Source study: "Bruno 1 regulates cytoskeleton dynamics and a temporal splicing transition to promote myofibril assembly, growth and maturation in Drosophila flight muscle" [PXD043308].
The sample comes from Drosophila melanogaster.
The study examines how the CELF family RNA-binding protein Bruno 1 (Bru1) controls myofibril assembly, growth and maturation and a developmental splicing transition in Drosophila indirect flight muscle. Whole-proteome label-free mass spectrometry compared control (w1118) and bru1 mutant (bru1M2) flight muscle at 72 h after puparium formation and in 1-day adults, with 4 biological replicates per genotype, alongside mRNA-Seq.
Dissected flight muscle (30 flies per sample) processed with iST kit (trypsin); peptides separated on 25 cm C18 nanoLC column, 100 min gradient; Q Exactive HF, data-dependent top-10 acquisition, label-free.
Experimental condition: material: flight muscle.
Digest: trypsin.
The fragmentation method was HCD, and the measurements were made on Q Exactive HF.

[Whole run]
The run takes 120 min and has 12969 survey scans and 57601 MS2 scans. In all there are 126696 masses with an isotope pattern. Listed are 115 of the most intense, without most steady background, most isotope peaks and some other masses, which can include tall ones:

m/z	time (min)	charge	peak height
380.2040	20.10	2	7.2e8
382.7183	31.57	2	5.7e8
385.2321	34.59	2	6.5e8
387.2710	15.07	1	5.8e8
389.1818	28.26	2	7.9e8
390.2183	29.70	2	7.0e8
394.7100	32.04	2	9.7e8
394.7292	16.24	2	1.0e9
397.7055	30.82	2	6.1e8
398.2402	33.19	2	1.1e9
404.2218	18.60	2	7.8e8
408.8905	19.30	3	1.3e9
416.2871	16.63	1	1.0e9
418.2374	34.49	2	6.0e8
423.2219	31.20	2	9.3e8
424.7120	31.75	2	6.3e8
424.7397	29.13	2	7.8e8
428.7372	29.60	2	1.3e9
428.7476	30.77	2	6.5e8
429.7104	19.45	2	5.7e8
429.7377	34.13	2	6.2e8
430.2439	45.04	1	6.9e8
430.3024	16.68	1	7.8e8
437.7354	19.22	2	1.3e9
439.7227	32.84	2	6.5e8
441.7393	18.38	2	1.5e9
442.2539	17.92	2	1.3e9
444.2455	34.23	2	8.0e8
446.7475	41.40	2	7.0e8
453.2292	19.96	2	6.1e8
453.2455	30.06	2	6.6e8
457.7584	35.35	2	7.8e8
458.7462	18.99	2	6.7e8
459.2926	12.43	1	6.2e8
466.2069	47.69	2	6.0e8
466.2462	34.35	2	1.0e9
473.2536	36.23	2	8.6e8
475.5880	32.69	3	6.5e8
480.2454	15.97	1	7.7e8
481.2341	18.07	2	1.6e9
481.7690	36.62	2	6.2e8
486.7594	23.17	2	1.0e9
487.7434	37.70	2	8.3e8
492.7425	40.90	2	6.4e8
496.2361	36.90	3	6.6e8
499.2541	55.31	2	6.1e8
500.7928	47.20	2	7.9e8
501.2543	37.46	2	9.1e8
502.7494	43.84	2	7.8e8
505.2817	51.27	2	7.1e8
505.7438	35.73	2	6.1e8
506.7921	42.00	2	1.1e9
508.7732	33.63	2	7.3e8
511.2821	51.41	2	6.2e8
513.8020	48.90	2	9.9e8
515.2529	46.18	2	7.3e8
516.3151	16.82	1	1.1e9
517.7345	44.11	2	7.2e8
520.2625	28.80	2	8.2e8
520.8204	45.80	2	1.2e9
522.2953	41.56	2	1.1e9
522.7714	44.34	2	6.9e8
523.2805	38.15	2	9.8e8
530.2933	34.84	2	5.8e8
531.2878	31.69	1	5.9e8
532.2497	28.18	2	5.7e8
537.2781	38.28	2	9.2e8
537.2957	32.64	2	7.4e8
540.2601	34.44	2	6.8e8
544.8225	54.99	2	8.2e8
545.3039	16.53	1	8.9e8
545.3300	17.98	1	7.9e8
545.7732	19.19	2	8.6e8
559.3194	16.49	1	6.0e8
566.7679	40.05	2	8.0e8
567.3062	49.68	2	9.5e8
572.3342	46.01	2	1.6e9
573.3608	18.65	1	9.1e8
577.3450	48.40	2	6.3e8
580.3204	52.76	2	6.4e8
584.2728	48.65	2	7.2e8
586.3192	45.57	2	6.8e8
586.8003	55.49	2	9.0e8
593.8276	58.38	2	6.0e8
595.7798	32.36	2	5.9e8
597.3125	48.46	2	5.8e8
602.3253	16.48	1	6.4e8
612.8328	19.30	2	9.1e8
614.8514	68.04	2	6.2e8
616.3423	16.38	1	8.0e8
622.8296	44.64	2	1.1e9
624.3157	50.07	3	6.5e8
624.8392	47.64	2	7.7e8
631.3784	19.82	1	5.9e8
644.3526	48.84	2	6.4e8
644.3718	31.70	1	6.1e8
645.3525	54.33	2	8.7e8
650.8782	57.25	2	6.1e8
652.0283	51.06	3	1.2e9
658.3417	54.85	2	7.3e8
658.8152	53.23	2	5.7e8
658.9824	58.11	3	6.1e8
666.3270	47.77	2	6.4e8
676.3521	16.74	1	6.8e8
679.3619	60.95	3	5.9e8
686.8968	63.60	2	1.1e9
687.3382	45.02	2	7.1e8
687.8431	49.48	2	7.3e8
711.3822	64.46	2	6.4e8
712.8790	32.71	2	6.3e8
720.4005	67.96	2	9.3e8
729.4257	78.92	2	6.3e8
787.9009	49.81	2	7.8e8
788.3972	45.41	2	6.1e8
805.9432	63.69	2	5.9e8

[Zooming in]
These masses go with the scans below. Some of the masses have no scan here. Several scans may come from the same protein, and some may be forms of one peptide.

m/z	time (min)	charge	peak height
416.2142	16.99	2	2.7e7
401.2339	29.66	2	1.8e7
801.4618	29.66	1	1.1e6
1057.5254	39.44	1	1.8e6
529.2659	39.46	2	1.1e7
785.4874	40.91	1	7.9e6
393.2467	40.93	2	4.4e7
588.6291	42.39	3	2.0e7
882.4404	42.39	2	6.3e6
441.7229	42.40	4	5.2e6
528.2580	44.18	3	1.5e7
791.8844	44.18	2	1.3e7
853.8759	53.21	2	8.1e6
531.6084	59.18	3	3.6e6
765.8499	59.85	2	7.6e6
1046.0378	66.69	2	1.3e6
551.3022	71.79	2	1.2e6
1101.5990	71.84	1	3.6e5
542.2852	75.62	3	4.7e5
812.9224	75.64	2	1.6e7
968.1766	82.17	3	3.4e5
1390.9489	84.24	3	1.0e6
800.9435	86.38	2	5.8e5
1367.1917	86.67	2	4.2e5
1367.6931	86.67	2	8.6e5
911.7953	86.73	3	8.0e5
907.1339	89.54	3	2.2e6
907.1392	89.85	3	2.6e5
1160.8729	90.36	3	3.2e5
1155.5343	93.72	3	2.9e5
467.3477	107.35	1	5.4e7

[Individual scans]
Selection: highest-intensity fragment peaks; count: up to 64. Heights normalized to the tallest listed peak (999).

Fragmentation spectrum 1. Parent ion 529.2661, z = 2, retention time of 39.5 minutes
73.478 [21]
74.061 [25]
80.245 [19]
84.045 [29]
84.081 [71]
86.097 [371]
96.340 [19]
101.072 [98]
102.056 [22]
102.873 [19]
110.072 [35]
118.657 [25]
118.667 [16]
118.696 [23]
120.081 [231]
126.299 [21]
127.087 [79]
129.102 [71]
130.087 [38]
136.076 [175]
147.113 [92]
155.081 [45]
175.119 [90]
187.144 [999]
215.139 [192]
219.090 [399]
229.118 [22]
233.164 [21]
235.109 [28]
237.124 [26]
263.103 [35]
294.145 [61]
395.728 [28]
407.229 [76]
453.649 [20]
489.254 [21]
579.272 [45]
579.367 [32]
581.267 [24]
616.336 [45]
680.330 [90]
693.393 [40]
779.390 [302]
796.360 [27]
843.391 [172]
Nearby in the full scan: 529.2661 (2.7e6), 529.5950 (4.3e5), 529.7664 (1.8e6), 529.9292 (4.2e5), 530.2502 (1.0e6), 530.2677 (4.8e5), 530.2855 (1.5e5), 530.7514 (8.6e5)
Candidate: TIYTGDLM[Oxidation]K
P(correct): 0.99
Protein: Hulk, isoform K (hlk, Q0E9N2)
Ion assignments: 187.14 -> a2; 86.10 -> imm. L/I; 779.39 -> y7-CH4SO; 215.14 -> b2; 136.08 -> imm. Y; 843.39 -> y7; 147.11 -> y1; 680.33 -> y6; 407.23 -> y3; 84.08 -> imm. K-NH3; 129.10 -> y1-H2O; 294.15 -> y2; 579.27 -> y5; 130.09 -> y1-NH3; 74.06 -> a1; 229.12 -> internal DL

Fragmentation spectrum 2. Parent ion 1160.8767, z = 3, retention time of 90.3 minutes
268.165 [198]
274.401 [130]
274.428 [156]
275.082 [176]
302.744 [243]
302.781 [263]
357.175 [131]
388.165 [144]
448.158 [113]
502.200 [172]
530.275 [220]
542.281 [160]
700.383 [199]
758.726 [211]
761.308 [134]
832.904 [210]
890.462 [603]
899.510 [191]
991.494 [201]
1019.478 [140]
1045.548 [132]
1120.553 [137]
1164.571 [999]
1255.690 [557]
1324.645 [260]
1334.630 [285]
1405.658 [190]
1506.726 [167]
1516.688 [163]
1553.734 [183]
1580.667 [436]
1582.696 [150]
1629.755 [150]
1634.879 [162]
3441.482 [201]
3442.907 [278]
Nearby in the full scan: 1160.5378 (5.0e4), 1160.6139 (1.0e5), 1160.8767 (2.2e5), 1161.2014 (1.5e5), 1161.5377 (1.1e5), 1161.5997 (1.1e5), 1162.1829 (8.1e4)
Candidate: INC[Carbamidomethyl]NIC[Carbamidomethyl]DQILEGLELIDDEC[Carbamidomethyl]DVFGIHM[Oxidation]VK picked at isotope +2
P(correct): 0.60
Protein: Hulk, isoform K (hlk, Q0E9N2), if the peptide is right
Ion assignments: 1580.67 -> y13; 530.28 -> y4; 700.38 -> y6; 502.20 -> b4; 1629.76 -> y14-CH4SO; 388.17 -> b3

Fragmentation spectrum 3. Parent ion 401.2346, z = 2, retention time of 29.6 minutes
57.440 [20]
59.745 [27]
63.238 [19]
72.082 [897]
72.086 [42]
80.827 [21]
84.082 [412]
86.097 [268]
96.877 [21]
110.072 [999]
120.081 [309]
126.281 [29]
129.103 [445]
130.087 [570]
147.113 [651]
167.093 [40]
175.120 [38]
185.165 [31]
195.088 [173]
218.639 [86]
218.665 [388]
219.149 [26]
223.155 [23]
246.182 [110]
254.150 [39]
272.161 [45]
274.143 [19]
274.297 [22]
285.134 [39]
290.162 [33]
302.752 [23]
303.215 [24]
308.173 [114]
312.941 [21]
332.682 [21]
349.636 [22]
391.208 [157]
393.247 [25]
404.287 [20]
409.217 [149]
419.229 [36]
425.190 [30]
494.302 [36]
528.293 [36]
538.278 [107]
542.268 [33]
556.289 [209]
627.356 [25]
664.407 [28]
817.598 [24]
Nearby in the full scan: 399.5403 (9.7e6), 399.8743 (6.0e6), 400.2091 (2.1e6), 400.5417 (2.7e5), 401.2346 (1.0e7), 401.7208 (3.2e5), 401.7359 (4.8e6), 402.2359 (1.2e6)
Candidate: HGITFVK
P(correct): 0.99
Protein: Hulk, isoform K (hlk, Q0E9N2)
Ion assignments: 110.07 -> imm. H; 72.08 -> imm. V; 147.11 -> y1; 130.09 -> y1-NH3; 129.10 -> y1-H2O; 84.08 -> imm. K-NH3; 120.08 -> imm. F; 86.10 -> imm. L/I; 556.29 -> b5; 195.09 -> b2; 391.21 -> b4-H2O; 409.22 -> b4; 308.17 -> b3; 246.18 -> y2; 538.28 -> b5-H2O; 272.16 -> internal GIT; 167.09 -> a2; 254.15 -> internal GIT-H2O; 419.23 -> internal GITF; 494.30 -> y4; 528.29 -> a5; 290.16 -> b3-H2O; 664.41 -> y6; 393.25 -> y3

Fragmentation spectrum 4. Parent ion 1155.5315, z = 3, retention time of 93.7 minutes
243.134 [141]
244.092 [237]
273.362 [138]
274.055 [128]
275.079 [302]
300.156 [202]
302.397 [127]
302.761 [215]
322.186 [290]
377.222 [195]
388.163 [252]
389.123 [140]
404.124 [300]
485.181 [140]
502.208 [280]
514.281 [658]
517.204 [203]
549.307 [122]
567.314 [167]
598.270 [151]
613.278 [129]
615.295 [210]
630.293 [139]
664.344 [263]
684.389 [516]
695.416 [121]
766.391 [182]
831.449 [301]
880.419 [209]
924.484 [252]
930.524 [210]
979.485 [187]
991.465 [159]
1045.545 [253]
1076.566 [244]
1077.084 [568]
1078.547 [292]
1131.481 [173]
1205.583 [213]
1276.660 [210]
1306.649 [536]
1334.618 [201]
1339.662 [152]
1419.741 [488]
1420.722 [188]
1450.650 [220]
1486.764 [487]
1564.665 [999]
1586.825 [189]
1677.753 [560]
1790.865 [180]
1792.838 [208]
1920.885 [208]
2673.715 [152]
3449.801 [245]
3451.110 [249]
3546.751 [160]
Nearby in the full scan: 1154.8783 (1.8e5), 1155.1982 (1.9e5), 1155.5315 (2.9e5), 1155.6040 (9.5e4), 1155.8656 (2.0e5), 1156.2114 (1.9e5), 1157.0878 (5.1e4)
Candidate: INC[Carbamidomethyl]NIC[Carbamidomethyl]DQILEGLELIDDEC[Carbamidomethyl]DVFGIHMVK picked at isotope +2
P(correct): 0.80
Other candidates: INC[Carbamidomethyl]NIC[Carbamidomethyl]DQ[Deamidated]ILEGLELIDDEC[Carbamidomethyl]DVFGIHMVK picked at isotope +1 - 0.10
Either deamidation, or the instrument picked a heavier isotope.
Protein: Hulk, isoform K (hlk, Q0E9N2)
Ion assignments (top candidate): 1564.67 -> y13; 514.28 -> y4; 1677.75 -> y14; 684.39 -> y6; 831.45 -> y7; 404.12 -> internal C[Carbamidomethyl]DQ; 502.21 -> b4; 1045.55 -> y9; 388.16 -> b3; 1205.58 -> y10; 930.52 -> y8; 615.30 -> b5; 517.20 -> internal IC[Carbamidomethyl]DQ; 300.16 -> internal LEG; 1334.62 -> y11; 377.22 -> y3; 1790.87 -> y15; 1131.48 -> b9; 598.27 -> b5-NH3; 389.12 -> internal NC[Carbamidomethyl]N; 485.18 -> b4-NH3

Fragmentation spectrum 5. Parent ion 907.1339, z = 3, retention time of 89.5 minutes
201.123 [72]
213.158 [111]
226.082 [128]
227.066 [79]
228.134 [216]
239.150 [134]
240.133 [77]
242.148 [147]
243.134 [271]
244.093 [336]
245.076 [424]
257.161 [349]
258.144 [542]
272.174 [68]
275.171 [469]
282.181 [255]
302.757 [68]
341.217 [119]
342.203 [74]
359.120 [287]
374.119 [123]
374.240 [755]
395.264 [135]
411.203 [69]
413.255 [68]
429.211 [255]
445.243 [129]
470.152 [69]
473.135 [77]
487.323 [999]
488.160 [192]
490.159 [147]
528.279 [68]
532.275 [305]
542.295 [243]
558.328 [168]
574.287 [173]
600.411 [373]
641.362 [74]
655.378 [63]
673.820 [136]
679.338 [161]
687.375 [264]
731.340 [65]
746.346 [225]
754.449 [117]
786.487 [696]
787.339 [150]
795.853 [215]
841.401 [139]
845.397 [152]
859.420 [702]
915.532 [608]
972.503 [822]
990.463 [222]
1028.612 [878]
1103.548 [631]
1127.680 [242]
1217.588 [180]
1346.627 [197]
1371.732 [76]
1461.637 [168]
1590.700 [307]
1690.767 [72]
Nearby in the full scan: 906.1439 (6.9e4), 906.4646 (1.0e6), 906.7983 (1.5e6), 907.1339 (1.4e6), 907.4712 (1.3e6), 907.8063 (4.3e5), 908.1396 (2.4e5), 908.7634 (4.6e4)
Candidate: IPALYEGDLMNEDEVLEWLLVQK picked at isotope +2
P(correct): 0.95
Other candidates: PIALYEGDLMNEDEVLEWLLVQK picked at isotope +2 - 0.05
The peaks leave doubt about the order of one residue pair.
Protein: Hulk, isoform K (hlk, Q0E9N2)
Ion assignments (top candidate): 487.32 -> y4; 1028.61 -> y8; 972.50 -> b9; 374.24 -> y3; 859.42 -> b8; 786.49 -> y6; 1103.55 -> b10; 915.53 -> y7; 258.14 -> y2-NH3; 275.17 -> y2; 245.08 -> internal ED; 600.41 -> y5; 257.16 -> y2-H2O; 244.09 -> internal NE; 1590.70 -> b14; 359.12 -> internal NED; 243.13 -> internal LE; 687.38 -> b6; 282.18 -> b3; 429.21 -> internal LEW; 542.30 -> internal LEWL; 1127.68 -> y9; 228.13 -> internal VQ; 1346.63 -> b12; 488.16 -> internal NEDE; 1217.59 -> b11; 574.29 -> internal PALYE; 558.33 -> b5; 490.16 -> internal MNED; 841.40 -> b8-H2O; 395.26 -> b4; 445.24 -> internal PALY; 226.08 -> internal NE-H2O; 374.12 -> internal EDE; 341.22 -> internal LVQ; 213.16 -> internal VL; 227.07 -> internal ED-H2O; 342.20 -> internal EVL; 411.20 -> internal LEW-H2O; 528.28 -> internal VLEW; 413.26 -> internal WLL

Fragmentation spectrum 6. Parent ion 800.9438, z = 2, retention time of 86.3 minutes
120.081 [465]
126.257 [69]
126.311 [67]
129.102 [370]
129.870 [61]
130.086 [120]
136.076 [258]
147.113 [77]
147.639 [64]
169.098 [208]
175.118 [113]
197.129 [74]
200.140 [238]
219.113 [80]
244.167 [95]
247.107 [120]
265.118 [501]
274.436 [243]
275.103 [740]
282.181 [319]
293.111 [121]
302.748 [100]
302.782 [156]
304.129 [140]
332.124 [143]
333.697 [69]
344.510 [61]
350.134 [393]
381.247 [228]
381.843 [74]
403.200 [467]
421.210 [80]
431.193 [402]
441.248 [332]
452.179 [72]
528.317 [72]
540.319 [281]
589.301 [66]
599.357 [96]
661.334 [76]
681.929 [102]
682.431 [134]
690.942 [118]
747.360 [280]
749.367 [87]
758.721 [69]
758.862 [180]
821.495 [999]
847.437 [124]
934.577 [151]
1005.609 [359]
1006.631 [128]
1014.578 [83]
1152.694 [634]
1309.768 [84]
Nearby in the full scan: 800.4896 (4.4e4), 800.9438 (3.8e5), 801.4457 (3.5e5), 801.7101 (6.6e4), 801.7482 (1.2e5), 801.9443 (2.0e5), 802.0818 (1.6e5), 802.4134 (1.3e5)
Candidate: EYGVFALPAIVFFK
P(correct): 0.99
Protein: Hulk, isoform K (hlk, Q0E9N2)
Ion assignments: 821.50 -> y7; 275.10 -> b2-H2O; 1152.69 -> y10; 265.12 -> a2; 120.08 -> imm. F; 431.19 -> b4-H2O; 350.13 -> b3; 129.10 -> y1-H2O; 1005.61 -> y9; 441.25 -> y3; 282.18 -> internal ALP; 540.32 -> y4; 136.08 -> imm. Y; 381.25 -> internal PAIV; 169.10 -> internal PA; 934.58 -> y8; 332.12 -> b3-H2O; 293.11 -> b2; 130.09 -> y1-NH3; 219.11 -> internal FA; 147.11 -> y1; 528.32 -> internal PAIVF

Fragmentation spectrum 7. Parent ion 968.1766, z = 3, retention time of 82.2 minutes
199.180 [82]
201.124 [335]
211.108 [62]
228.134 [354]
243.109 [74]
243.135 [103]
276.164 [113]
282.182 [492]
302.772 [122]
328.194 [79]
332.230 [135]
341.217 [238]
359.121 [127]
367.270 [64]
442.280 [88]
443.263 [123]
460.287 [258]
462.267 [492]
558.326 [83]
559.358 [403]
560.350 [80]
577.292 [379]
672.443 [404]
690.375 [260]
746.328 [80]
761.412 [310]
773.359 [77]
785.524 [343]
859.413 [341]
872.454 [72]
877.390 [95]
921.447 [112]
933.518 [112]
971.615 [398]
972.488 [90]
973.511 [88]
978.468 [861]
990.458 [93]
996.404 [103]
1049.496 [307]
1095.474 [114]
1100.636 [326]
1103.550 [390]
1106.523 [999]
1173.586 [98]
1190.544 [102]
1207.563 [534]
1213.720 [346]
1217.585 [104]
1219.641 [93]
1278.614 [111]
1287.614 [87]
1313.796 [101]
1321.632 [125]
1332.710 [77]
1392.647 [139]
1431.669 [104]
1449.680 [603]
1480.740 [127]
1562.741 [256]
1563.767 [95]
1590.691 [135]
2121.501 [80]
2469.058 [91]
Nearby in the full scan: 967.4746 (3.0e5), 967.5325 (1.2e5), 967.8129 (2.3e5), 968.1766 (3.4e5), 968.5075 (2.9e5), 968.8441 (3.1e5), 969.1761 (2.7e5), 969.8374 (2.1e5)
Candidate: IPALYEGDLMNEDEVLEWLLVQK[Carbamidomethyl]K
P(correct): 0.35
Protein: Hulk, isoform K (hlk, Q0E9N2), if the peptide is right
Ion assignments: 282.18 -> b3; 672.44 -> y5; 559.36 -> y4; 971.62 -> y7; 1103.55 -> b10; 1213.72 -> y9; 785.52 -> y6; 859.41 -> b8; 1100.64 -> y8; 460.29 -> y3; 341.22 -> internal LVQ; 332.23 -> y2; 1590.69 -> b14; 359.12 -> internal NED; 443.26 -> y3-NH3; 1217.59 -> b11; 972.49 -> b9; 558.33 -> b5

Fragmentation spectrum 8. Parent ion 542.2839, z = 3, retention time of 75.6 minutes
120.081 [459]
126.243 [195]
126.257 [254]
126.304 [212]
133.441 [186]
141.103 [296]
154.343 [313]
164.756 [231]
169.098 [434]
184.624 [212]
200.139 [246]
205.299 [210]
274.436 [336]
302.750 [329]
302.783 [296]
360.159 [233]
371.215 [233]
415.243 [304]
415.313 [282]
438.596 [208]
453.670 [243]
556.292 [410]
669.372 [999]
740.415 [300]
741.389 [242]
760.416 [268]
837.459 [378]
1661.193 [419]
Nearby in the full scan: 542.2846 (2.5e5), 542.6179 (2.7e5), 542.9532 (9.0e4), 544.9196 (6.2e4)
Candidate: EYDLPGLPALAFYR
P(correct): 0.90
Protein: Hulk, isoform K (hlk, Q0E9N2)
Ion assignments: 669.37 -> y5; 120.08 -> imm. F; 556.29 -> y4; 837.46 -> y7; 740.42 -> y6

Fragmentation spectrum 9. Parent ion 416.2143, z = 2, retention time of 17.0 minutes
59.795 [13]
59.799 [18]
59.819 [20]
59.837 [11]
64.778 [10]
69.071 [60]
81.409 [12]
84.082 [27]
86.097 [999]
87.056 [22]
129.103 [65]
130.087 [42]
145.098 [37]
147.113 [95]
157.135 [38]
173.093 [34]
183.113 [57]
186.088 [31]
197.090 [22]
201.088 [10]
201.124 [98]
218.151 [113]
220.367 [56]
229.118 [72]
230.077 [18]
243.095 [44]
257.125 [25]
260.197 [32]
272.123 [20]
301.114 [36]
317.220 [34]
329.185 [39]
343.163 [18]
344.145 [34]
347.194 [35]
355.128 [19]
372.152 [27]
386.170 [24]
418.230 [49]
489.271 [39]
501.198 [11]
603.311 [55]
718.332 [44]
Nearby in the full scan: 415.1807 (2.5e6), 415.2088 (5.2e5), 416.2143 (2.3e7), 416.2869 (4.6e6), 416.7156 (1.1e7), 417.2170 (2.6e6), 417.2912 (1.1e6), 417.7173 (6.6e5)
Candidate: IDNAAEAK
P(correct): 0.99
Protein: Hulk, isoform K (hlk, Q0E9N2)
Ion assignments: 86.10 -> imm. L/I; 218.15 -> y2; 201.12 -> a2; 147.11 -> y1; 229.12 -> b2; 129.10 -> y1-H2O; 603.31 -> y6; 418.23 -> y4; 718.33 -> y7; 130.09 -> y1-NH3; 329.19 -> y3-H2O; 489.27 -> y5; 301.11 -> internal DNA; 347.19 -> y3; 173.09 -> internal AE-CO; 186.09 -> internal NA; 372.15 -> internal DNAA; 84.08 -> imm. K-NH3; 257.13 -> internal NAA; 386.17 -> internal NAAE; 87.06 -> imm. N; 272.12 -> internal AAE; 343.16 -> b3; 230.08 -> internal DN; 201.09 -> internal AE

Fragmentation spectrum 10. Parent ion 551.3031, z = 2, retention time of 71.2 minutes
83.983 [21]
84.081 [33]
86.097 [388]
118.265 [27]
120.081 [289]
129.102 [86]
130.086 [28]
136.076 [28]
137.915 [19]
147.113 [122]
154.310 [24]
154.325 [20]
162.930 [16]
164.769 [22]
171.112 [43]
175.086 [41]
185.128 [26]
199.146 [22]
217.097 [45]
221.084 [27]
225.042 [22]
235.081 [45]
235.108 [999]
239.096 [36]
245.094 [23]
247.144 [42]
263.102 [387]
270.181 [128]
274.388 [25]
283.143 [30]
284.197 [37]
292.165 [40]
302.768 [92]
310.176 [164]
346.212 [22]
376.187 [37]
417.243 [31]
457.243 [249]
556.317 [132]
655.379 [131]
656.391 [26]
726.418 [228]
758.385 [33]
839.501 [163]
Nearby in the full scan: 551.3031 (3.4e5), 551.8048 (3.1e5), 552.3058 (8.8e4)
Candidate: DFLAVVFYK
P(correct): 0.99
Protein: Hulk, isoform K (hlk, Q0E9N2)
Ion assignments: 235.11 -> a2; 86.10 -> imm. L/I; 263.10 -> b2; 120.08 -> imm. F; 457.24 -> y3; 726.42 -> y6; 310.18 -> y2; 839.50 -> y7; 556.32 -> y4; 655.38 -> y5; 270.18 -> internal AVV; 147.11 -> y1; 129.10 -> y1-H2O; 171.11 -> internal AV; 247.14 -> internal VF; 292.17 -> y2-H2O; 376.19 -> b3; 284.20 -> internal LAV; 84.08 -> imm. K-NH3; 130.09 -> y1-NH3; 136.08 -> imm. Y; 185.13 -> internal LA; 245.09 -> b2-H2O; 346.21 -> internal VVF; 199.15 -> internal VV

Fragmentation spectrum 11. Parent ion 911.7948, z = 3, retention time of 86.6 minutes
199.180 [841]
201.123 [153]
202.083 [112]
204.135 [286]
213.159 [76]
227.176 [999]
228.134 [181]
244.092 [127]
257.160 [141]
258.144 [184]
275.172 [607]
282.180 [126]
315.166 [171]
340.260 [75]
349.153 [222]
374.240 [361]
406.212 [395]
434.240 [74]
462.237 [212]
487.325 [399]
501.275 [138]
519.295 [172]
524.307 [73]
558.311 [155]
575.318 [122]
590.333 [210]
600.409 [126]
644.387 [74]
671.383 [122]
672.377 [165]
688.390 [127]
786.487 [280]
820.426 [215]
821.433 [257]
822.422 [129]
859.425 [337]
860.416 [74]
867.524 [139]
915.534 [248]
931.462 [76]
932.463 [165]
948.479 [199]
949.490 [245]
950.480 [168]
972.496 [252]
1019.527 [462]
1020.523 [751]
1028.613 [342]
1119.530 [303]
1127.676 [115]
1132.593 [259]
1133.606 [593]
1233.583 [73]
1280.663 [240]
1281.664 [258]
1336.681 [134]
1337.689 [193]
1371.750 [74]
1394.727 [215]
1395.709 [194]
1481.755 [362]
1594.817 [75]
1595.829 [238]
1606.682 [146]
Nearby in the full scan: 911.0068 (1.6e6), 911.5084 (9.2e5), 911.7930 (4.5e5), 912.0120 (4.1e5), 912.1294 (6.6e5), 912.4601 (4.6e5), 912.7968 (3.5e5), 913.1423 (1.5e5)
Candidate: IPALYEGDLM[Oxidation]NEDEVLEWLLVQK
P(correct): 0.98
Protein: Hulk, isoform K (hlk, Q0E9N2)
Ion assignments: 275.17 -> y2; 487.33 -> y4; 374.24 -> y3; 1028.61 -> y8; 859.43 -> b8; 1119.53 -> b10; 786.49 -> y6; 972.50 -> b9; 915.53 -> y7; 258.14 -> y2-NH3; 1606.68 -> b14; 257.16 -> y2-H2O; 600.41 -> y5; 282.18 -> b3; 1127.68 -> y9; 1371.75 -> y11; 1233.58 -> b11
Likely co-fragmented peptide: ILLSNFLAQTEALMAGK, charge 2, m/z 910.51; its peaks: 204.14 -> y2; 227.18 -> b2; 340.26 -> b3; 406.21 -> y4; 519.30 -> y5; 590.33 -> y6; 820.43 -> y8; 948.48 -> y9

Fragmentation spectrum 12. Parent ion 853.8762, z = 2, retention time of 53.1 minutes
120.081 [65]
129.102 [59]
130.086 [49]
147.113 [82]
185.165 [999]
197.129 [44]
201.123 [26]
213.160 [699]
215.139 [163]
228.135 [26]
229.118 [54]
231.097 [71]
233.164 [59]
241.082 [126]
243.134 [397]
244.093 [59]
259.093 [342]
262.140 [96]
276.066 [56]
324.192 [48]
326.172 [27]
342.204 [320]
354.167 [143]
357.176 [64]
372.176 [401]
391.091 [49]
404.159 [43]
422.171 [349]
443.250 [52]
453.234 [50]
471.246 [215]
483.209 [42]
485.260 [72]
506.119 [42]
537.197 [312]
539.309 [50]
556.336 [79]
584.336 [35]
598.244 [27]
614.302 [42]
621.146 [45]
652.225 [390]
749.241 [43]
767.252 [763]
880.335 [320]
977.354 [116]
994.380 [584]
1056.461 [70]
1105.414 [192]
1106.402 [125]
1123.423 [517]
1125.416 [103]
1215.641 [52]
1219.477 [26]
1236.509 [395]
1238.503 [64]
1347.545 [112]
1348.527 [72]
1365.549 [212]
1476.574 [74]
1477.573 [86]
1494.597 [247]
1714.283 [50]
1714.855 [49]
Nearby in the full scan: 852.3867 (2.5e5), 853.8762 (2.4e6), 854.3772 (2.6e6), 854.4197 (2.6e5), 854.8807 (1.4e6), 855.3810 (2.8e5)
Candidate: VLEELENIDDDC[Carbamidomethyl]DK
P(correct): 0.99
Protein: Hulk, isoform K (hlk, Q0E9N2)
Ion assignments: 185.17 -> a2; 767.25 -> y6; 213.16 -> b2; 994.38 -> y8; 1123.42 -> y9; 372.18 -> internal LEE; 243.13 -> internal LE; 1236.51 -> y10; 652.23 -> y5; 422.17 -> y3; 259.09 -> internal EE; 342.20 -> b3; 880.34 -> y7; 537.20 -> y4; 1494.60 -> y12; 471.25 -> b4; 1365.55 -> y11; 1105.41 -> y9-H2O; 215.14 -> internal LE-CO; 354.17 -> internal LEE-H2O; 241.08 -> internal EE-H2O; 1106.40 -> y9-NH3; 977.35 -> y8-NH3; 1347.55 -> y11-H2O; 262.14 -> y2; 1477.57 -> y12-NH3; 147.11 -> y1; 556.34 -> a5; 1476.57 -> y12-H2O; 1348.53 -> y11-NH3; 485.26 -> internal LEEL; 231.10 -> internal EE-CO; 357.18 -> internal LEN; 244.09 -> internal EN; 129.10 -> y1-H2O; 276.07 -> internal DC[Carbamidomethyl]; 229.12 -> internal ID; 443.25 -> a4; 453.23 -> b4-H2O; 391.09 -> internal DDC[Carbamidomethyl]; 130.09 -> y1-NH3; 324.19 -> b3-H2O; 749.24 -> y6-H2O; 404.16 -> y3-H2O; 506.12 -> internal DDDC[Carbamidomethyl]; 584.34 -> b5; 201.12 -> internal ID-CO; 1219.48 -> y10-NH3; 228.14 -> internal NI

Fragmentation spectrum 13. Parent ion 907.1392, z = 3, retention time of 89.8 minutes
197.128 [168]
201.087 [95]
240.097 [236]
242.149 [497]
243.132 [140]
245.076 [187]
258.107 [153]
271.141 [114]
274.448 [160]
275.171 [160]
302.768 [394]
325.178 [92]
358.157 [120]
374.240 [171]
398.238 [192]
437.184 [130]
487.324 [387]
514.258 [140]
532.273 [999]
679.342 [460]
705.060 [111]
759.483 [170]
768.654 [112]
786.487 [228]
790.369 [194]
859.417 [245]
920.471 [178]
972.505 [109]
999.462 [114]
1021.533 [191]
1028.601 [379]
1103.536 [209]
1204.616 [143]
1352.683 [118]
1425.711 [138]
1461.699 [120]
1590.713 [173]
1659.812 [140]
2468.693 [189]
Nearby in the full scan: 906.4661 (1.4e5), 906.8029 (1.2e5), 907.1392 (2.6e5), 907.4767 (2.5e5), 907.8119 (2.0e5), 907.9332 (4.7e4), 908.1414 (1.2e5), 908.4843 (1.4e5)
Candidate: IPALYEGDLMNEDEVLEWLLVQK picked at isotope +2
P(correct): 0.85
Protein: Hulk, isoform K (hlk, Q0E9N2)
Ion assignments: 487.32 -> y4; 1028.60 -> y8; 859.42 -> b8; 786.49 -> y6; 1103.54 -> b10; 1590.71 -> b14; 374.24 -> y3; 275.17 -> y2; 972.51 -> b9

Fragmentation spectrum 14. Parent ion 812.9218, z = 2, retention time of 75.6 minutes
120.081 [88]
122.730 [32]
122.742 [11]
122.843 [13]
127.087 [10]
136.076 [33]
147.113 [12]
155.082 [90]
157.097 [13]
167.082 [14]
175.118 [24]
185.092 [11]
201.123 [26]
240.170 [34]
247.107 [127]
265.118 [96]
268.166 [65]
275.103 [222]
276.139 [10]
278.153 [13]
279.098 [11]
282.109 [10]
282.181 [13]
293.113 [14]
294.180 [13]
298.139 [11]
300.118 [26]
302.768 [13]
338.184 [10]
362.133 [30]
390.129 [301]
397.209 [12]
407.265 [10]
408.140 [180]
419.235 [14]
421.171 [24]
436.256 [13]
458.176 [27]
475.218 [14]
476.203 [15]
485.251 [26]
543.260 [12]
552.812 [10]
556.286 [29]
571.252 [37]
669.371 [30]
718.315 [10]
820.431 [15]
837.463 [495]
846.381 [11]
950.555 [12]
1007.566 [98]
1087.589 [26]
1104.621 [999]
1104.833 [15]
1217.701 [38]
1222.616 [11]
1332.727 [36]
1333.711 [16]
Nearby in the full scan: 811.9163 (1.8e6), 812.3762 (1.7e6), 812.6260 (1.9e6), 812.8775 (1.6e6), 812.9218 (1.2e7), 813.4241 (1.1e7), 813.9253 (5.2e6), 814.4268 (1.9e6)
The same neutral mass as scan 8, in a different charge state and at about the same time. Recurring here: that scan's y4, y5 and y7.
Candidate: EYDLPGLPALAFYR
P(correct): 0.99
Protein: Hulk, isoform K (hlk, Q0E9N2)
Ion assignments: 1104.62 -> y10; 837.46 -> y7; 390.13 -> b3-H2O; 275.10 -> b2-H2O; 408.14 -> b3; 1007.57 -> y9; 265.12 -> a2; 155.08 -> internal PG; 120.08 -> imm. F; 268.17 -> internal LPG; 1217.70 -> y11; 1332.73 -> y12; 136.08 -> imm. Y; 669.37 -> y5; 556.29 -> y4; 485.25 -> y3; 1087.59 -> y10-NH3; 175.12 -> y1; 820.43 -> y7-NH3; 419.24 -> y7++; 293.11 -> b2; 436.26 -> internal PGLPA; 282.18 -> internal LPA; 950.56 -> y8; 279.10 -> internal YD; 338.18 -> y2; 127.09 -> internal PG-CO; 552.81 -> y10++

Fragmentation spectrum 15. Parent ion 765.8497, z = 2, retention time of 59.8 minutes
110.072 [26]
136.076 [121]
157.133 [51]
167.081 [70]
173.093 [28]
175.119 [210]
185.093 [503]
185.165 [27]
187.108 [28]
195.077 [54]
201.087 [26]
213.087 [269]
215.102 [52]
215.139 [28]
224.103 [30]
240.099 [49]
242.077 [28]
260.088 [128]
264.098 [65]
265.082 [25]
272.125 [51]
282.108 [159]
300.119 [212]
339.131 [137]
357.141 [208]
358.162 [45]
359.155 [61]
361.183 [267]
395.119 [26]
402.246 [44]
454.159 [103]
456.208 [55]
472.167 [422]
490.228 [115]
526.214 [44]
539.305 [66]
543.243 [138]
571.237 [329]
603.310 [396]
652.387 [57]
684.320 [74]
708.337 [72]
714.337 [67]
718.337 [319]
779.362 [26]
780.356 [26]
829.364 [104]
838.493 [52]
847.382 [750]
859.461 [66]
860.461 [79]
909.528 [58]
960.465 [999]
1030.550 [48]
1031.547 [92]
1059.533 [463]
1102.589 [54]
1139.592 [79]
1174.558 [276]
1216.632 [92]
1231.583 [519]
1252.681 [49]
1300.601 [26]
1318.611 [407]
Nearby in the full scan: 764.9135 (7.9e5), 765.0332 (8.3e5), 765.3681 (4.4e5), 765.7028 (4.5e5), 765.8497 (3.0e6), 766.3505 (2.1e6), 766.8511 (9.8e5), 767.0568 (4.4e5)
Candidate: DPSGDVIEDLEGER
P(correct): 0.99
Protein: Hulk, isoform K (hlk, Q0E9N2)
Ion assignments: 960.47 -> y8; 847.38 -> y7; 1231.58 -> y11; 185.09 -> a2; 1059.53 -> y9; 472.17 -> b5; 1318.61 -> y12; 603.31 -> y5; 571.24 -> b6; 718.34 -> y6; 1174.56 -> y10; 213.09 -> b2; 361.18 -> y3; 300.12 -> b3; 175.12 -> y1; 357.14 -> b4; 282.11 -> b3-H2O; 543.24 -> a6; 339.13 -> b4-H2O; 260.09 -> internal SGD; 490.23 -> y4; 829.36 -> y7-H2O; 454.16 -> b5-H2O; 684.32 -> b7; 708.34 -> y13++; 359.16 -> internal SGDV; 456.21 -> internal PSGDV; 195.08 -> b2-H2O; 215.10 -> internal DV; 272.13 -> a3; 358.16 -> internal IED; 242.08 -> internal SGD-H2O; 187.11 -> internal DV-CO; 1300.60 -> y12-H2O
Likely co-fragmented peptide: AEDM[Oxidation]SNLTYLNDASVLHNLR, charge 3, m/z 764.70; its peaks: 201.09 -> b2; 402.25 -> y3; 539.31 -> y4; 652.39 -> y5; 838.49 -> y7; 909.53 -> y8

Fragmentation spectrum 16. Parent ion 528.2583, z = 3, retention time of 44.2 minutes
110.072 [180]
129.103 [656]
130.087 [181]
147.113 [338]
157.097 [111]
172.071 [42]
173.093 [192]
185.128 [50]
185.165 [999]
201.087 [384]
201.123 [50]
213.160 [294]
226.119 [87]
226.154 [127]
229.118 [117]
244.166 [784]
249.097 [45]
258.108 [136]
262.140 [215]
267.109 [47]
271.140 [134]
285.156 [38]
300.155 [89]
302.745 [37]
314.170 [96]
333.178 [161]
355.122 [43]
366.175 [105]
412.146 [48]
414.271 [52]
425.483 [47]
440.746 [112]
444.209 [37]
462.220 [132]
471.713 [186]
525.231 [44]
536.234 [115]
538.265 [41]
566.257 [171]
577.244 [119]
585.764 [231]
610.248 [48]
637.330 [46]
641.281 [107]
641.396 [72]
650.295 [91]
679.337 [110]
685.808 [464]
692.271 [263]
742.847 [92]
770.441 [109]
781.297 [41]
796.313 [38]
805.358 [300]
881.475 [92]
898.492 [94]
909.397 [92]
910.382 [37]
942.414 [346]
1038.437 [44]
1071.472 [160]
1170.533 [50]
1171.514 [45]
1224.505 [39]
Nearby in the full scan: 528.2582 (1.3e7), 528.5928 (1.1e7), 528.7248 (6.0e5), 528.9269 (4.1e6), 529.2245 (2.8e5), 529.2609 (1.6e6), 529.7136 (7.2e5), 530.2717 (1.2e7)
Candidate: VLAEVEHIDDEADK
P(correct): 0.99
Protein: Hulk, isoform K (hlk, Q0E9N2)
Ion assignments: 185.17 -> a2; 129.10 -> y1-H2O; 685.81 -> y12++; 201.09 -> internal AE; 942.41 -> y8; 147.11 -> y1; 805.36 -> y7; 213.16 -> b2; 692.27 -> y6; 585.76 -> y10++; 262.14 -> y2; 173.09 -> internal AE-CO; 471.71 -> y8++; 130.09 -> y1-NH3; 110.07 -> imm. H; 333.18 -> y3; 462.22 -> y4; 577.24 -> y5; 229.12 -> internal EV; 536.23 -> y9++; 641.28 -> y11-H2O++; 366.18 -> internal VEH; 314.17 -> internal LAE; 650.30 -> y11++; 300.16 -> internal AEV; 201.12 -> internal EV-CO; 185.13 -> internal LA; 1170.53 -> y10; 267.11 -> internal EH; 249.10 -> internal EH-H2O; 444.21 -> y4-H2O

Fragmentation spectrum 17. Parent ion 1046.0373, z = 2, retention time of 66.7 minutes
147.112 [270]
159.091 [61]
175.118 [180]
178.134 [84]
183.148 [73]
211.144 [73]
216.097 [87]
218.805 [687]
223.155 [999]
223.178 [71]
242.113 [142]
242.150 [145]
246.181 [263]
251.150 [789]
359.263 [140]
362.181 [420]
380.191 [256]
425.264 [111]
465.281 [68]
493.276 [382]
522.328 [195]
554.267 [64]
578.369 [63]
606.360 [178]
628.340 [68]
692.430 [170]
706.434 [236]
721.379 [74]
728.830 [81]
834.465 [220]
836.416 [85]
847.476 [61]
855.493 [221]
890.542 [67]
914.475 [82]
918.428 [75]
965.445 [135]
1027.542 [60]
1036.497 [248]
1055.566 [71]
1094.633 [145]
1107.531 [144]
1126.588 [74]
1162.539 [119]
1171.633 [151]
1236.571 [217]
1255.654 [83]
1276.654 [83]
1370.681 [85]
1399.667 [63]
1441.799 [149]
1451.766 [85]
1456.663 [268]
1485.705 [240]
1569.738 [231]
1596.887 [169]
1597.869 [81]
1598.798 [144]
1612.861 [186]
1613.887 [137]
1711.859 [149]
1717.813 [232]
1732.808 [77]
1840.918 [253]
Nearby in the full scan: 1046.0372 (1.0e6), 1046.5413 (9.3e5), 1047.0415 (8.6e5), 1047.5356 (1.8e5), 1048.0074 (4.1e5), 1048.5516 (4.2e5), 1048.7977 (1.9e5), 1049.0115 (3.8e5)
Candidate: HIELIDDEAAEYGIYIVK
P(correct): 0.99
Protein: Hulk, isoform K (hlk, Q0E9N2)
Ion assignments: 223.16 -> a2; 251.15 -> b2; 362.18 -> b3-H2O; 493.28 -> b4; 147.11 -> y1; 1456.66 -> b13; 246.18 -> y2; 380.19 -> b3; 1840.92 -> y16; 1036.50 -> b9; 1485.71 -> y13; 1569.74 -> b14; 855.49 -> y7; 1236.57 -> b11; 522.33 -> y4; 606.36 -> b5; 692.43 -> y6; 1711.86 -> y15; 1107.53 -> b10; 1598.80 -> y14; 359.26 -> y3; 965.45 -> b8; 1370.68 -> y12; 836.42 -> b7; 1255.65 -> y11; 728.83 -> b13++; 1732.81 -> b15; 721.38 -> b6; 1055.57 -> y9; 465.28 -> a4; 628.34 -> y11++; 554.27 -> b10++; 578.37 -> a5

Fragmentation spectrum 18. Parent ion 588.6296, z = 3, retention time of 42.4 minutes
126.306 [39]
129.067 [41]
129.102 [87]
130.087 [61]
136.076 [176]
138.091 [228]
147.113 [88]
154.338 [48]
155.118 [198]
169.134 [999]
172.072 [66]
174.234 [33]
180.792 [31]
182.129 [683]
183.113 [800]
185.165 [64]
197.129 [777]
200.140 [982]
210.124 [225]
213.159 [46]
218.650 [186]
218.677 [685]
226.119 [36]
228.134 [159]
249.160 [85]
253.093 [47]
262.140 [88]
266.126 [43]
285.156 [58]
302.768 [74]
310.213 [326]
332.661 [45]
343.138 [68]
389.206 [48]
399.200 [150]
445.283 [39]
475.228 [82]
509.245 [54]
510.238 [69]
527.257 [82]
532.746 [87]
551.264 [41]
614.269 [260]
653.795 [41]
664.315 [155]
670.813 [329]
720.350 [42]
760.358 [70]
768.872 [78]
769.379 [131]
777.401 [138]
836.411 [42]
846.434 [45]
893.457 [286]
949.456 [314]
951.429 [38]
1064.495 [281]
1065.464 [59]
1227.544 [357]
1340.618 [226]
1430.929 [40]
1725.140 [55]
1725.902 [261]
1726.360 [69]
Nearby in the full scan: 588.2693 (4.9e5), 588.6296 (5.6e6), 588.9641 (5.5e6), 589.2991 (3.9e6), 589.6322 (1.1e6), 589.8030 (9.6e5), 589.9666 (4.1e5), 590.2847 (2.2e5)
Candidate: QVPVLYDGDLHQHDK
P(correct): 0.99
Protein: Hulk, isoform K (hlk, Q0E9N2)
Ion assignments: 169.13 -> internal VP-CO; 200.14 -> a2; 197.13 -> internal VP; 1227.54 -> y10; 670.81 -> y11++; 310.21 -> internal PVL; 949.46 -> y8; 1064.50 -> y9; 614.27 -> y10++; 1340.62 -> y11; 210.12 -> b2-H2O; 136.08 -> imm. Y; 228.13 -> b2; 664.32 -> y5; 399.20 -> y3; 777.40 -> y6; 769.38 -> y13++ isotope; 147.11 -> y1; 262.14 -> y2; 129.10 -> y1-H2O; 532.75 -> y9++; 475.23 -> y8++; 527.26 -> y4; 768.87 -> y13++; 760.36 -> y6-NH3; 510.24 -> y4-NH3; 185.17 -> internal VL-CO; 130.09 -> y1-NH3; 509.25 -> y4-H2O; 389.21 -> y6++; 253.09 -> internal HD; 213.16 -> internal VL; 332.66 -> y5++; 266.13 -> internal HQ; 720.35 -> y12++

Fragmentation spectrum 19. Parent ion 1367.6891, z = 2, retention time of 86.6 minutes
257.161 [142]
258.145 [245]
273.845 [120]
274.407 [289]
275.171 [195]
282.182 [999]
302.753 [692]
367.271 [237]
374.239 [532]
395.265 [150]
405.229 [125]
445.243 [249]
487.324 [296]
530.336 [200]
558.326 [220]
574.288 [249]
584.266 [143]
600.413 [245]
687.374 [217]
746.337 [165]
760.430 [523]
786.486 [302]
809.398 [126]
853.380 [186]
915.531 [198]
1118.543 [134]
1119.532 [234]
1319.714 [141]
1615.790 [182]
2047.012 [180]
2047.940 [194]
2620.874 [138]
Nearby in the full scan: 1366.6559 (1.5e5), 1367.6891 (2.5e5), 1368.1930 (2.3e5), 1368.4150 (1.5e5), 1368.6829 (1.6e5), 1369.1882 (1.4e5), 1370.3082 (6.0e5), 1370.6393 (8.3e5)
Candidate: IPALYEGDLM[Oxidation]NEDEVLEWLLVQK picked at isotope +1
P(correct): 0.98
Protein: Hulk, isoform K (hlk, Q0E9N2)
Ion assignments: 282.18 -> b3; 374.24 -> y3; 786.49 -> y6; 487.32 -> y4; 445.24 -> internal PALY; 574.29 -> internal PALYE; 258.15 -> y2-NH3; 600.41 -> y5; 367.27 -> a4; 1119.53 -> b10; 558.33 -> b5; 687.37 -> b6; 530.34 -> a5; 915.53 -> y7; 275.17 -> y2; 2047.01 -> y17; 395.27 -> b4; 257.16 -> y2-H2O

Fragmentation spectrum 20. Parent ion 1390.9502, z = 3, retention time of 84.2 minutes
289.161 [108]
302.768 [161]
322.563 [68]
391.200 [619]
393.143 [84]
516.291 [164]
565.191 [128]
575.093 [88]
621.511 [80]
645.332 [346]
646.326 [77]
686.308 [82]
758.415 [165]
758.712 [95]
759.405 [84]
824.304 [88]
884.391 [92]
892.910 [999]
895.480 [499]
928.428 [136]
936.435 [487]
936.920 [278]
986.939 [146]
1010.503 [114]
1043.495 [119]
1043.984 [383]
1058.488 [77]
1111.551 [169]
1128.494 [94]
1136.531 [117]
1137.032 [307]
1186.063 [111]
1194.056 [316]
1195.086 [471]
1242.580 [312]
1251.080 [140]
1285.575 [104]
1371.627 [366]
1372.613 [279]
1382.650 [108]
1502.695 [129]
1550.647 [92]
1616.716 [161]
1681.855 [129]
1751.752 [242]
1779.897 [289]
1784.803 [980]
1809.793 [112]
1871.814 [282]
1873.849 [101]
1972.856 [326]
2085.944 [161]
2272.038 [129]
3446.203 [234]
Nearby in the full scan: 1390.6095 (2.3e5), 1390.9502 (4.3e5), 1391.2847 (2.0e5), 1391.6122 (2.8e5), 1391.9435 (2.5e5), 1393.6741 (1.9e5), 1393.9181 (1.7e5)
Candidate: YINYDGDIDDEEEVLDWLTSPANMEMTDHIEQVNR picked at isotope +1
P(correct): 0.99
Protein: Hulk, isoform K (hlk, Q0E9N2)
Ion assignments: 892.91 -> y15++; 1784.80 -> y15; 391.20 -> b3; 895.48 -> y7; 936.44 -> y16++; 1371.63 -> y11; 645.33 -> y5; 1972.86 -> y17; 1194.06 -> y20++; 1242.58 -> y10; 1137.03 -> y19++ isotope; 1871.81 -> y16; 1111.55 -> y9; 758.42 -> y6; 516.29 -> y4; 1616.72 -> y13; 2085.94 -> y18; 986.94 -> y17++; 2272.04 -> y19; 1502.70 -> y12; 1043.50 -> y18++; 1136.53 -> y19++; 1010.50 -> y8; 289.16 -> y2; 884.39 -> y15-NH3++; 824.30 -> b7-NH3; 393.14 -> internal NYD; 686.31 -> y11++

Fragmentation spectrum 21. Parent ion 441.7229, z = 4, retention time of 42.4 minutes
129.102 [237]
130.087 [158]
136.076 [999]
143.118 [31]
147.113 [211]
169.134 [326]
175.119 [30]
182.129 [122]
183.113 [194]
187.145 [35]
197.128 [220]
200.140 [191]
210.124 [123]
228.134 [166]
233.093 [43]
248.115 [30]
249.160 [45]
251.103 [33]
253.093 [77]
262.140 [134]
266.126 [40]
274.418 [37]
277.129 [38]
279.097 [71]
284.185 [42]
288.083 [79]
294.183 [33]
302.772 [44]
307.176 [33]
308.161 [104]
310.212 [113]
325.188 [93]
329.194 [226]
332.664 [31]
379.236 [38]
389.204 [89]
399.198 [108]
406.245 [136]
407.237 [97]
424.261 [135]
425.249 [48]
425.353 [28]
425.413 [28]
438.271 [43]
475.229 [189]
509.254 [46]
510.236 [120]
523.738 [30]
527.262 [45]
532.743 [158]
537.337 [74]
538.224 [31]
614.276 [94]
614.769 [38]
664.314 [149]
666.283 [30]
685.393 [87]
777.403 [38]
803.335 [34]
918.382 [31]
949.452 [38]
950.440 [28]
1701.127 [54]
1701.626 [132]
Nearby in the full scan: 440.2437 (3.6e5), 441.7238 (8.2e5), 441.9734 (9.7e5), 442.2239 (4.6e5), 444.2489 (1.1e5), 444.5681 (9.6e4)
The same neutral mass as scan 18, at another charge and at about the same time. Shared peaks include that scan's y5, y5++, y6, y6++, y8, y8++, y9++ and y10++.
Candidate: QVPVLYDGDLHQHDK
P(correct): 0.99
Protein: Hulk, isoform K (hlk, Q0E9N2)
Ion assignments: 136.08 -> imm. Y; 169.13 -> internal VP-CO; 129.10 -> y1-H2O; 197.13 -> internal VP; 147.11 -> y1; 200.14 -> a2; 475.23 -> y8++; 228.13 -> b2; 130.09 -> y1-NH3; 532.74 -> y9++; 664.31 -> y5; 406.25 -> b4-H2O; 424.26 -> b4; 262.14 -> y2; 210.12 -> b2-H2O; 510.24 -> y4-NH3; 310.21 -> internal PVL; 399.20 -> y3; 308.16 -> b3-NH3; 614.28 -> y10++; 325.19 -> b3; 389.20 -> y6++; 288.08 -> internal DGD; 253.09 -> internal HD; 537.34 -> b5; 279.10 -> internal YD; 509.25 -> y4-H2O; 527.26 -> y4; 266.13 -> internal HQ; 777.40 -> y6; 949.45 -> y8; 307.18 -> b3-H2O; 251.10 -> internal YD-CO; 332.66 -> y5++; 523.74 -> y9-H2O++

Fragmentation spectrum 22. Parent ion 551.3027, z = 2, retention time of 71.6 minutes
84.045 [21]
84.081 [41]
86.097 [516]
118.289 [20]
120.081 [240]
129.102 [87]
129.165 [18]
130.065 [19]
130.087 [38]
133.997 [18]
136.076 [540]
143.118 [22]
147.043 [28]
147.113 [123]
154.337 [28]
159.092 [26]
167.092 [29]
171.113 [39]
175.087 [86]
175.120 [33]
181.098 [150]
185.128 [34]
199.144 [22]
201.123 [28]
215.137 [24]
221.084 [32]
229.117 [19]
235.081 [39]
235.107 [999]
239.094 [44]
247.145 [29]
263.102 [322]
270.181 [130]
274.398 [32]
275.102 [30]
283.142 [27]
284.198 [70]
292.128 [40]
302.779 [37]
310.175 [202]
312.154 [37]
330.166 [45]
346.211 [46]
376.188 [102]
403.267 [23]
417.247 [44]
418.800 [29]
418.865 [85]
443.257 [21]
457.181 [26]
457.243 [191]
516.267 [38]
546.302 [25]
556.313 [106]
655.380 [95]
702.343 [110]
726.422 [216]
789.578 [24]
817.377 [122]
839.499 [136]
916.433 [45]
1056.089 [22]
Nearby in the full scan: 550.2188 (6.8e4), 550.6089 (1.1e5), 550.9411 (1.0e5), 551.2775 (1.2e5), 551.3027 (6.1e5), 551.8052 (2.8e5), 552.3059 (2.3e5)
The same precursor as scan 10 and at about the same time. The peaks in common include that scan's b3, y1, y2, y3, y4, y5, y6 and y7.
Candidate: DFLAVVFYK
P(correct): 0.99
Protein: Hulk, isoform K (hlk, Q0E9N2)
Ion assignments: 235.11 -> a2; 136.08 -> imm. Y; 86.10 -> imm. L/I; 263.10 -> b2; 120.08 -> imm. F; 726.42 -> y6; 310.18 -> y2; 457.24 -> y3; 839.50 -> y7; 270.18 -> internal AVV; 147.11 -> y1; 556.31 -> y4; 376.19 -> b3; 655.38 -> y5; 129.10 -> y1-H2O; 284.20 -> internal LAV; 346.21 -> internal VVF; 417.25 -> internal AVVF; 84.08 -> imm. K-NH3; 171.11 -> internal AV; 130.09 -> y1-NH3; 185.13 -> internal LA; 247.15 -> internal VF; 143.12 -> internal AV-CO; 199.14 -> internal VV

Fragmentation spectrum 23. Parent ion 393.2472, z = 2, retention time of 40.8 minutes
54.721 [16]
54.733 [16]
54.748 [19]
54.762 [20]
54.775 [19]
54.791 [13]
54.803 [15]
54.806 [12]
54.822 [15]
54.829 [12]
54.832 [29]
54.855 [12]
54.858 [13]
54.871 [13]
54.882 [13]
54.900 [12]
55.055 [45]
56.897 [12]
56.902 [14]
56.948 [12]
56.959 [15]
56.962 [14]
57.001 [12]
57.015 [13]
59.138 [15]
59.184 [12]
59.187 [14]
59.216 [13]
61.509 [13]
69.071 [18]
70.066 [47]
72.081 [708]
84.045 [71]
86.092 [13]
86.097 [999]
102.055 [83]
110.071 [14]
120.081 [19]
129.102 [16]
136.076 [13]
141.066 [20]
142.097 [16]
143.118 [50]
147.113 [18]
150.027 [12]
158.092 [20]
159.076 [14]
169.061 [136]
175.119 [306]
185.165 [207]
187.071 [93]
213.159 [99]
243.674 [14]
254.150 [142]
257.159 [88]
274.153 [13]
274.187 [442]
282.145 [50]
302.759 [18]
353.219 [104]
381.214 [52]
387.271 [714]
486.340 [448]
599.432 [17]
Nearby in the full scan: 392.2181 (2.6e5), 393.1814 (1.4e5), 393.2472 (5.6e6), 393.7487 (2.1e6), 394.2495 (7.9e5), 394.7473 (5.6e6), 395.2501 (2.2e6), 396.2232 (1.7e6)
Candidate: EGIVIVR
P(correct): 0.99
Protein: Hulk, isoform K (hlk, Q0E9N2)
Ion assignments: 86.10 -> imm. L/I; 387.27 -> y3; 72.08 -> imm. V; 486.34 -> y4; 274.19 -> y2; 175.12 -> y1; 185.17 -> internal IV-CO; 169.06 -> b2-H2O; 213.16 -> internal IV; 187.07 -> b2; 257.16 -> y2-NH3; 102.06 -> a1; 84.05 -> imm. E-H2O; 381.21 -> b4-H2O; 282.15 -> b3-H2O; 158.09 -> y1-NH3; 159.08 -> a2; 243.67 -> y4++

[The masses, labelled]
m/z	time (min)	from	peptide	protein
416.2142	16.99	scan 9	IDNAAEAK	hlk
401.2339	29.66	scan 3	HGITFVK	hlk
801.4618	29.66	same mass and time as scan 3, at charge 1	HGITFVK	hlk
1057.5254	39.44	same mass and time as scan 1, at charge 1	TIYTGDLM[Oxidation]K	hlk
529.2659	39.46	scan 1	TIYTGDLM[Oxidation]K	hlk
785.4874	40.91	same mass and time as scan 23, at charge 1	EGIVIVR	hlk
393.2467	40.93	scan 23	EGIVIVR	hlk
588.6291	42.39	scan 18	QVPVLYDGDLHQHDK	hlk
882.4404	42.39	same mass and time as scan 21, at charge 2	QVPVLYDGDLHQHDK	hlk
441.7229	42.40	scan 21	QVPVLYDGDLHQHDK	hlk
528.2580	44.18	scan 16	VLAEVEHIDDEADK	hlk
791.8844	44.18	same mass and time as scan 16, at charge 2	VLAEVEHIDDEADK	hlk
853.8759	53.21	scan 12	VLEELENIDDDC[Carbamidomethyl]DK	hlk
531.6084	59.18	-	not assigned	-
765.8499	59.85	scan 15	DPSGDVIEDLEGER	hlk
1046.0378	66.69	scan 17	HIELIDDEAAEYGIYIVK	hlk
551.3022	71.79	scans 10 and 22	DFLAVVFYK	hlk
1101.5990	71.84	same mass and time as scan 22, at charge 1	DFLAVVFYK	hlk
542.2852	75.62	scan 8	EYDLPGLPALAFYR	hlk
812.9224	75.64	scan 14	EYDLPGLPALAFYR	hlk
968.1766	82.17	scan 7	IPALYEGDLMNEDEVLEWLLVQK[Carbamidomethyl]K (only a guess)	hlk, if the peptide is right
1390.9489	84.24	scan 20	YINYDGDIDDEEEVLDWLTSPANMEMTDHIEQVNR picked at isotope +1	hlk
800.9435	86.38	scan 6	EYGVFALPAIVFFK	hlk
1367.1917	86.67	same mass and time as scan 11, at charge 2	IPALYEGDLM[Oxidation]NEDEVLEWLLVQK	hlk
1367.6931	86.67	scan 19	IPALYEGDLM[Oxidation]NEDEVLEWLLVQK picked at isotope +1	hlk
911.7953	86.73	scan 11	IPALYEGDLM[Oxidation]NEDEVLEWLLVQK	hlk
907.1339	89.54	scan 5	IPALYEGDLMNEDEVLEWLLVQK picked at isotope +2	hlk
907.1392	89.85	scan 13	IPALYEGDLMNEDEVLEWLLVQK picked at isotope +2	hlk
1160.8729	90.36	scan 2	INC[Carbamidomethyl]NIC[Carbamidomethyl]DQILEGLELIDDEC[Carbamidomethyl]DVFGIHM[Oxidation]VK picked at isotope +2 (uncertain)	hlk, if the peptide is right
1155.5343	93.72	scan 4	INC[Carbamidomethyl]NIC[Carbamidomethyl]DQILEGLELIDDEC[Carbamidomethyl]DVFGIHMVK picked at isotope +2 (uncertain)	hlk
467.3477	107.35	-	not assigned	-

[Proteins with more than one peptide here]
- Scans 1, 3, 4, 5, 6, 8, 9, 10, 11, 12, 13, 14, 15, 16, 17, 18, 19, 20, 21, 22 and 23: 15 peptides of Hulk, isoform K (hlk, Q0E9N2). These scans cover residues 628-642, 659-681, 858-871, 876-884, 1024-1032, 1044-1061, 1087-1121, 1149-1162, 1178-1191, 1219-1232, 1258-1278, 1410-1438 and 1570-1584 of its 1746 residues. Scans 2 and 7 may belong here too.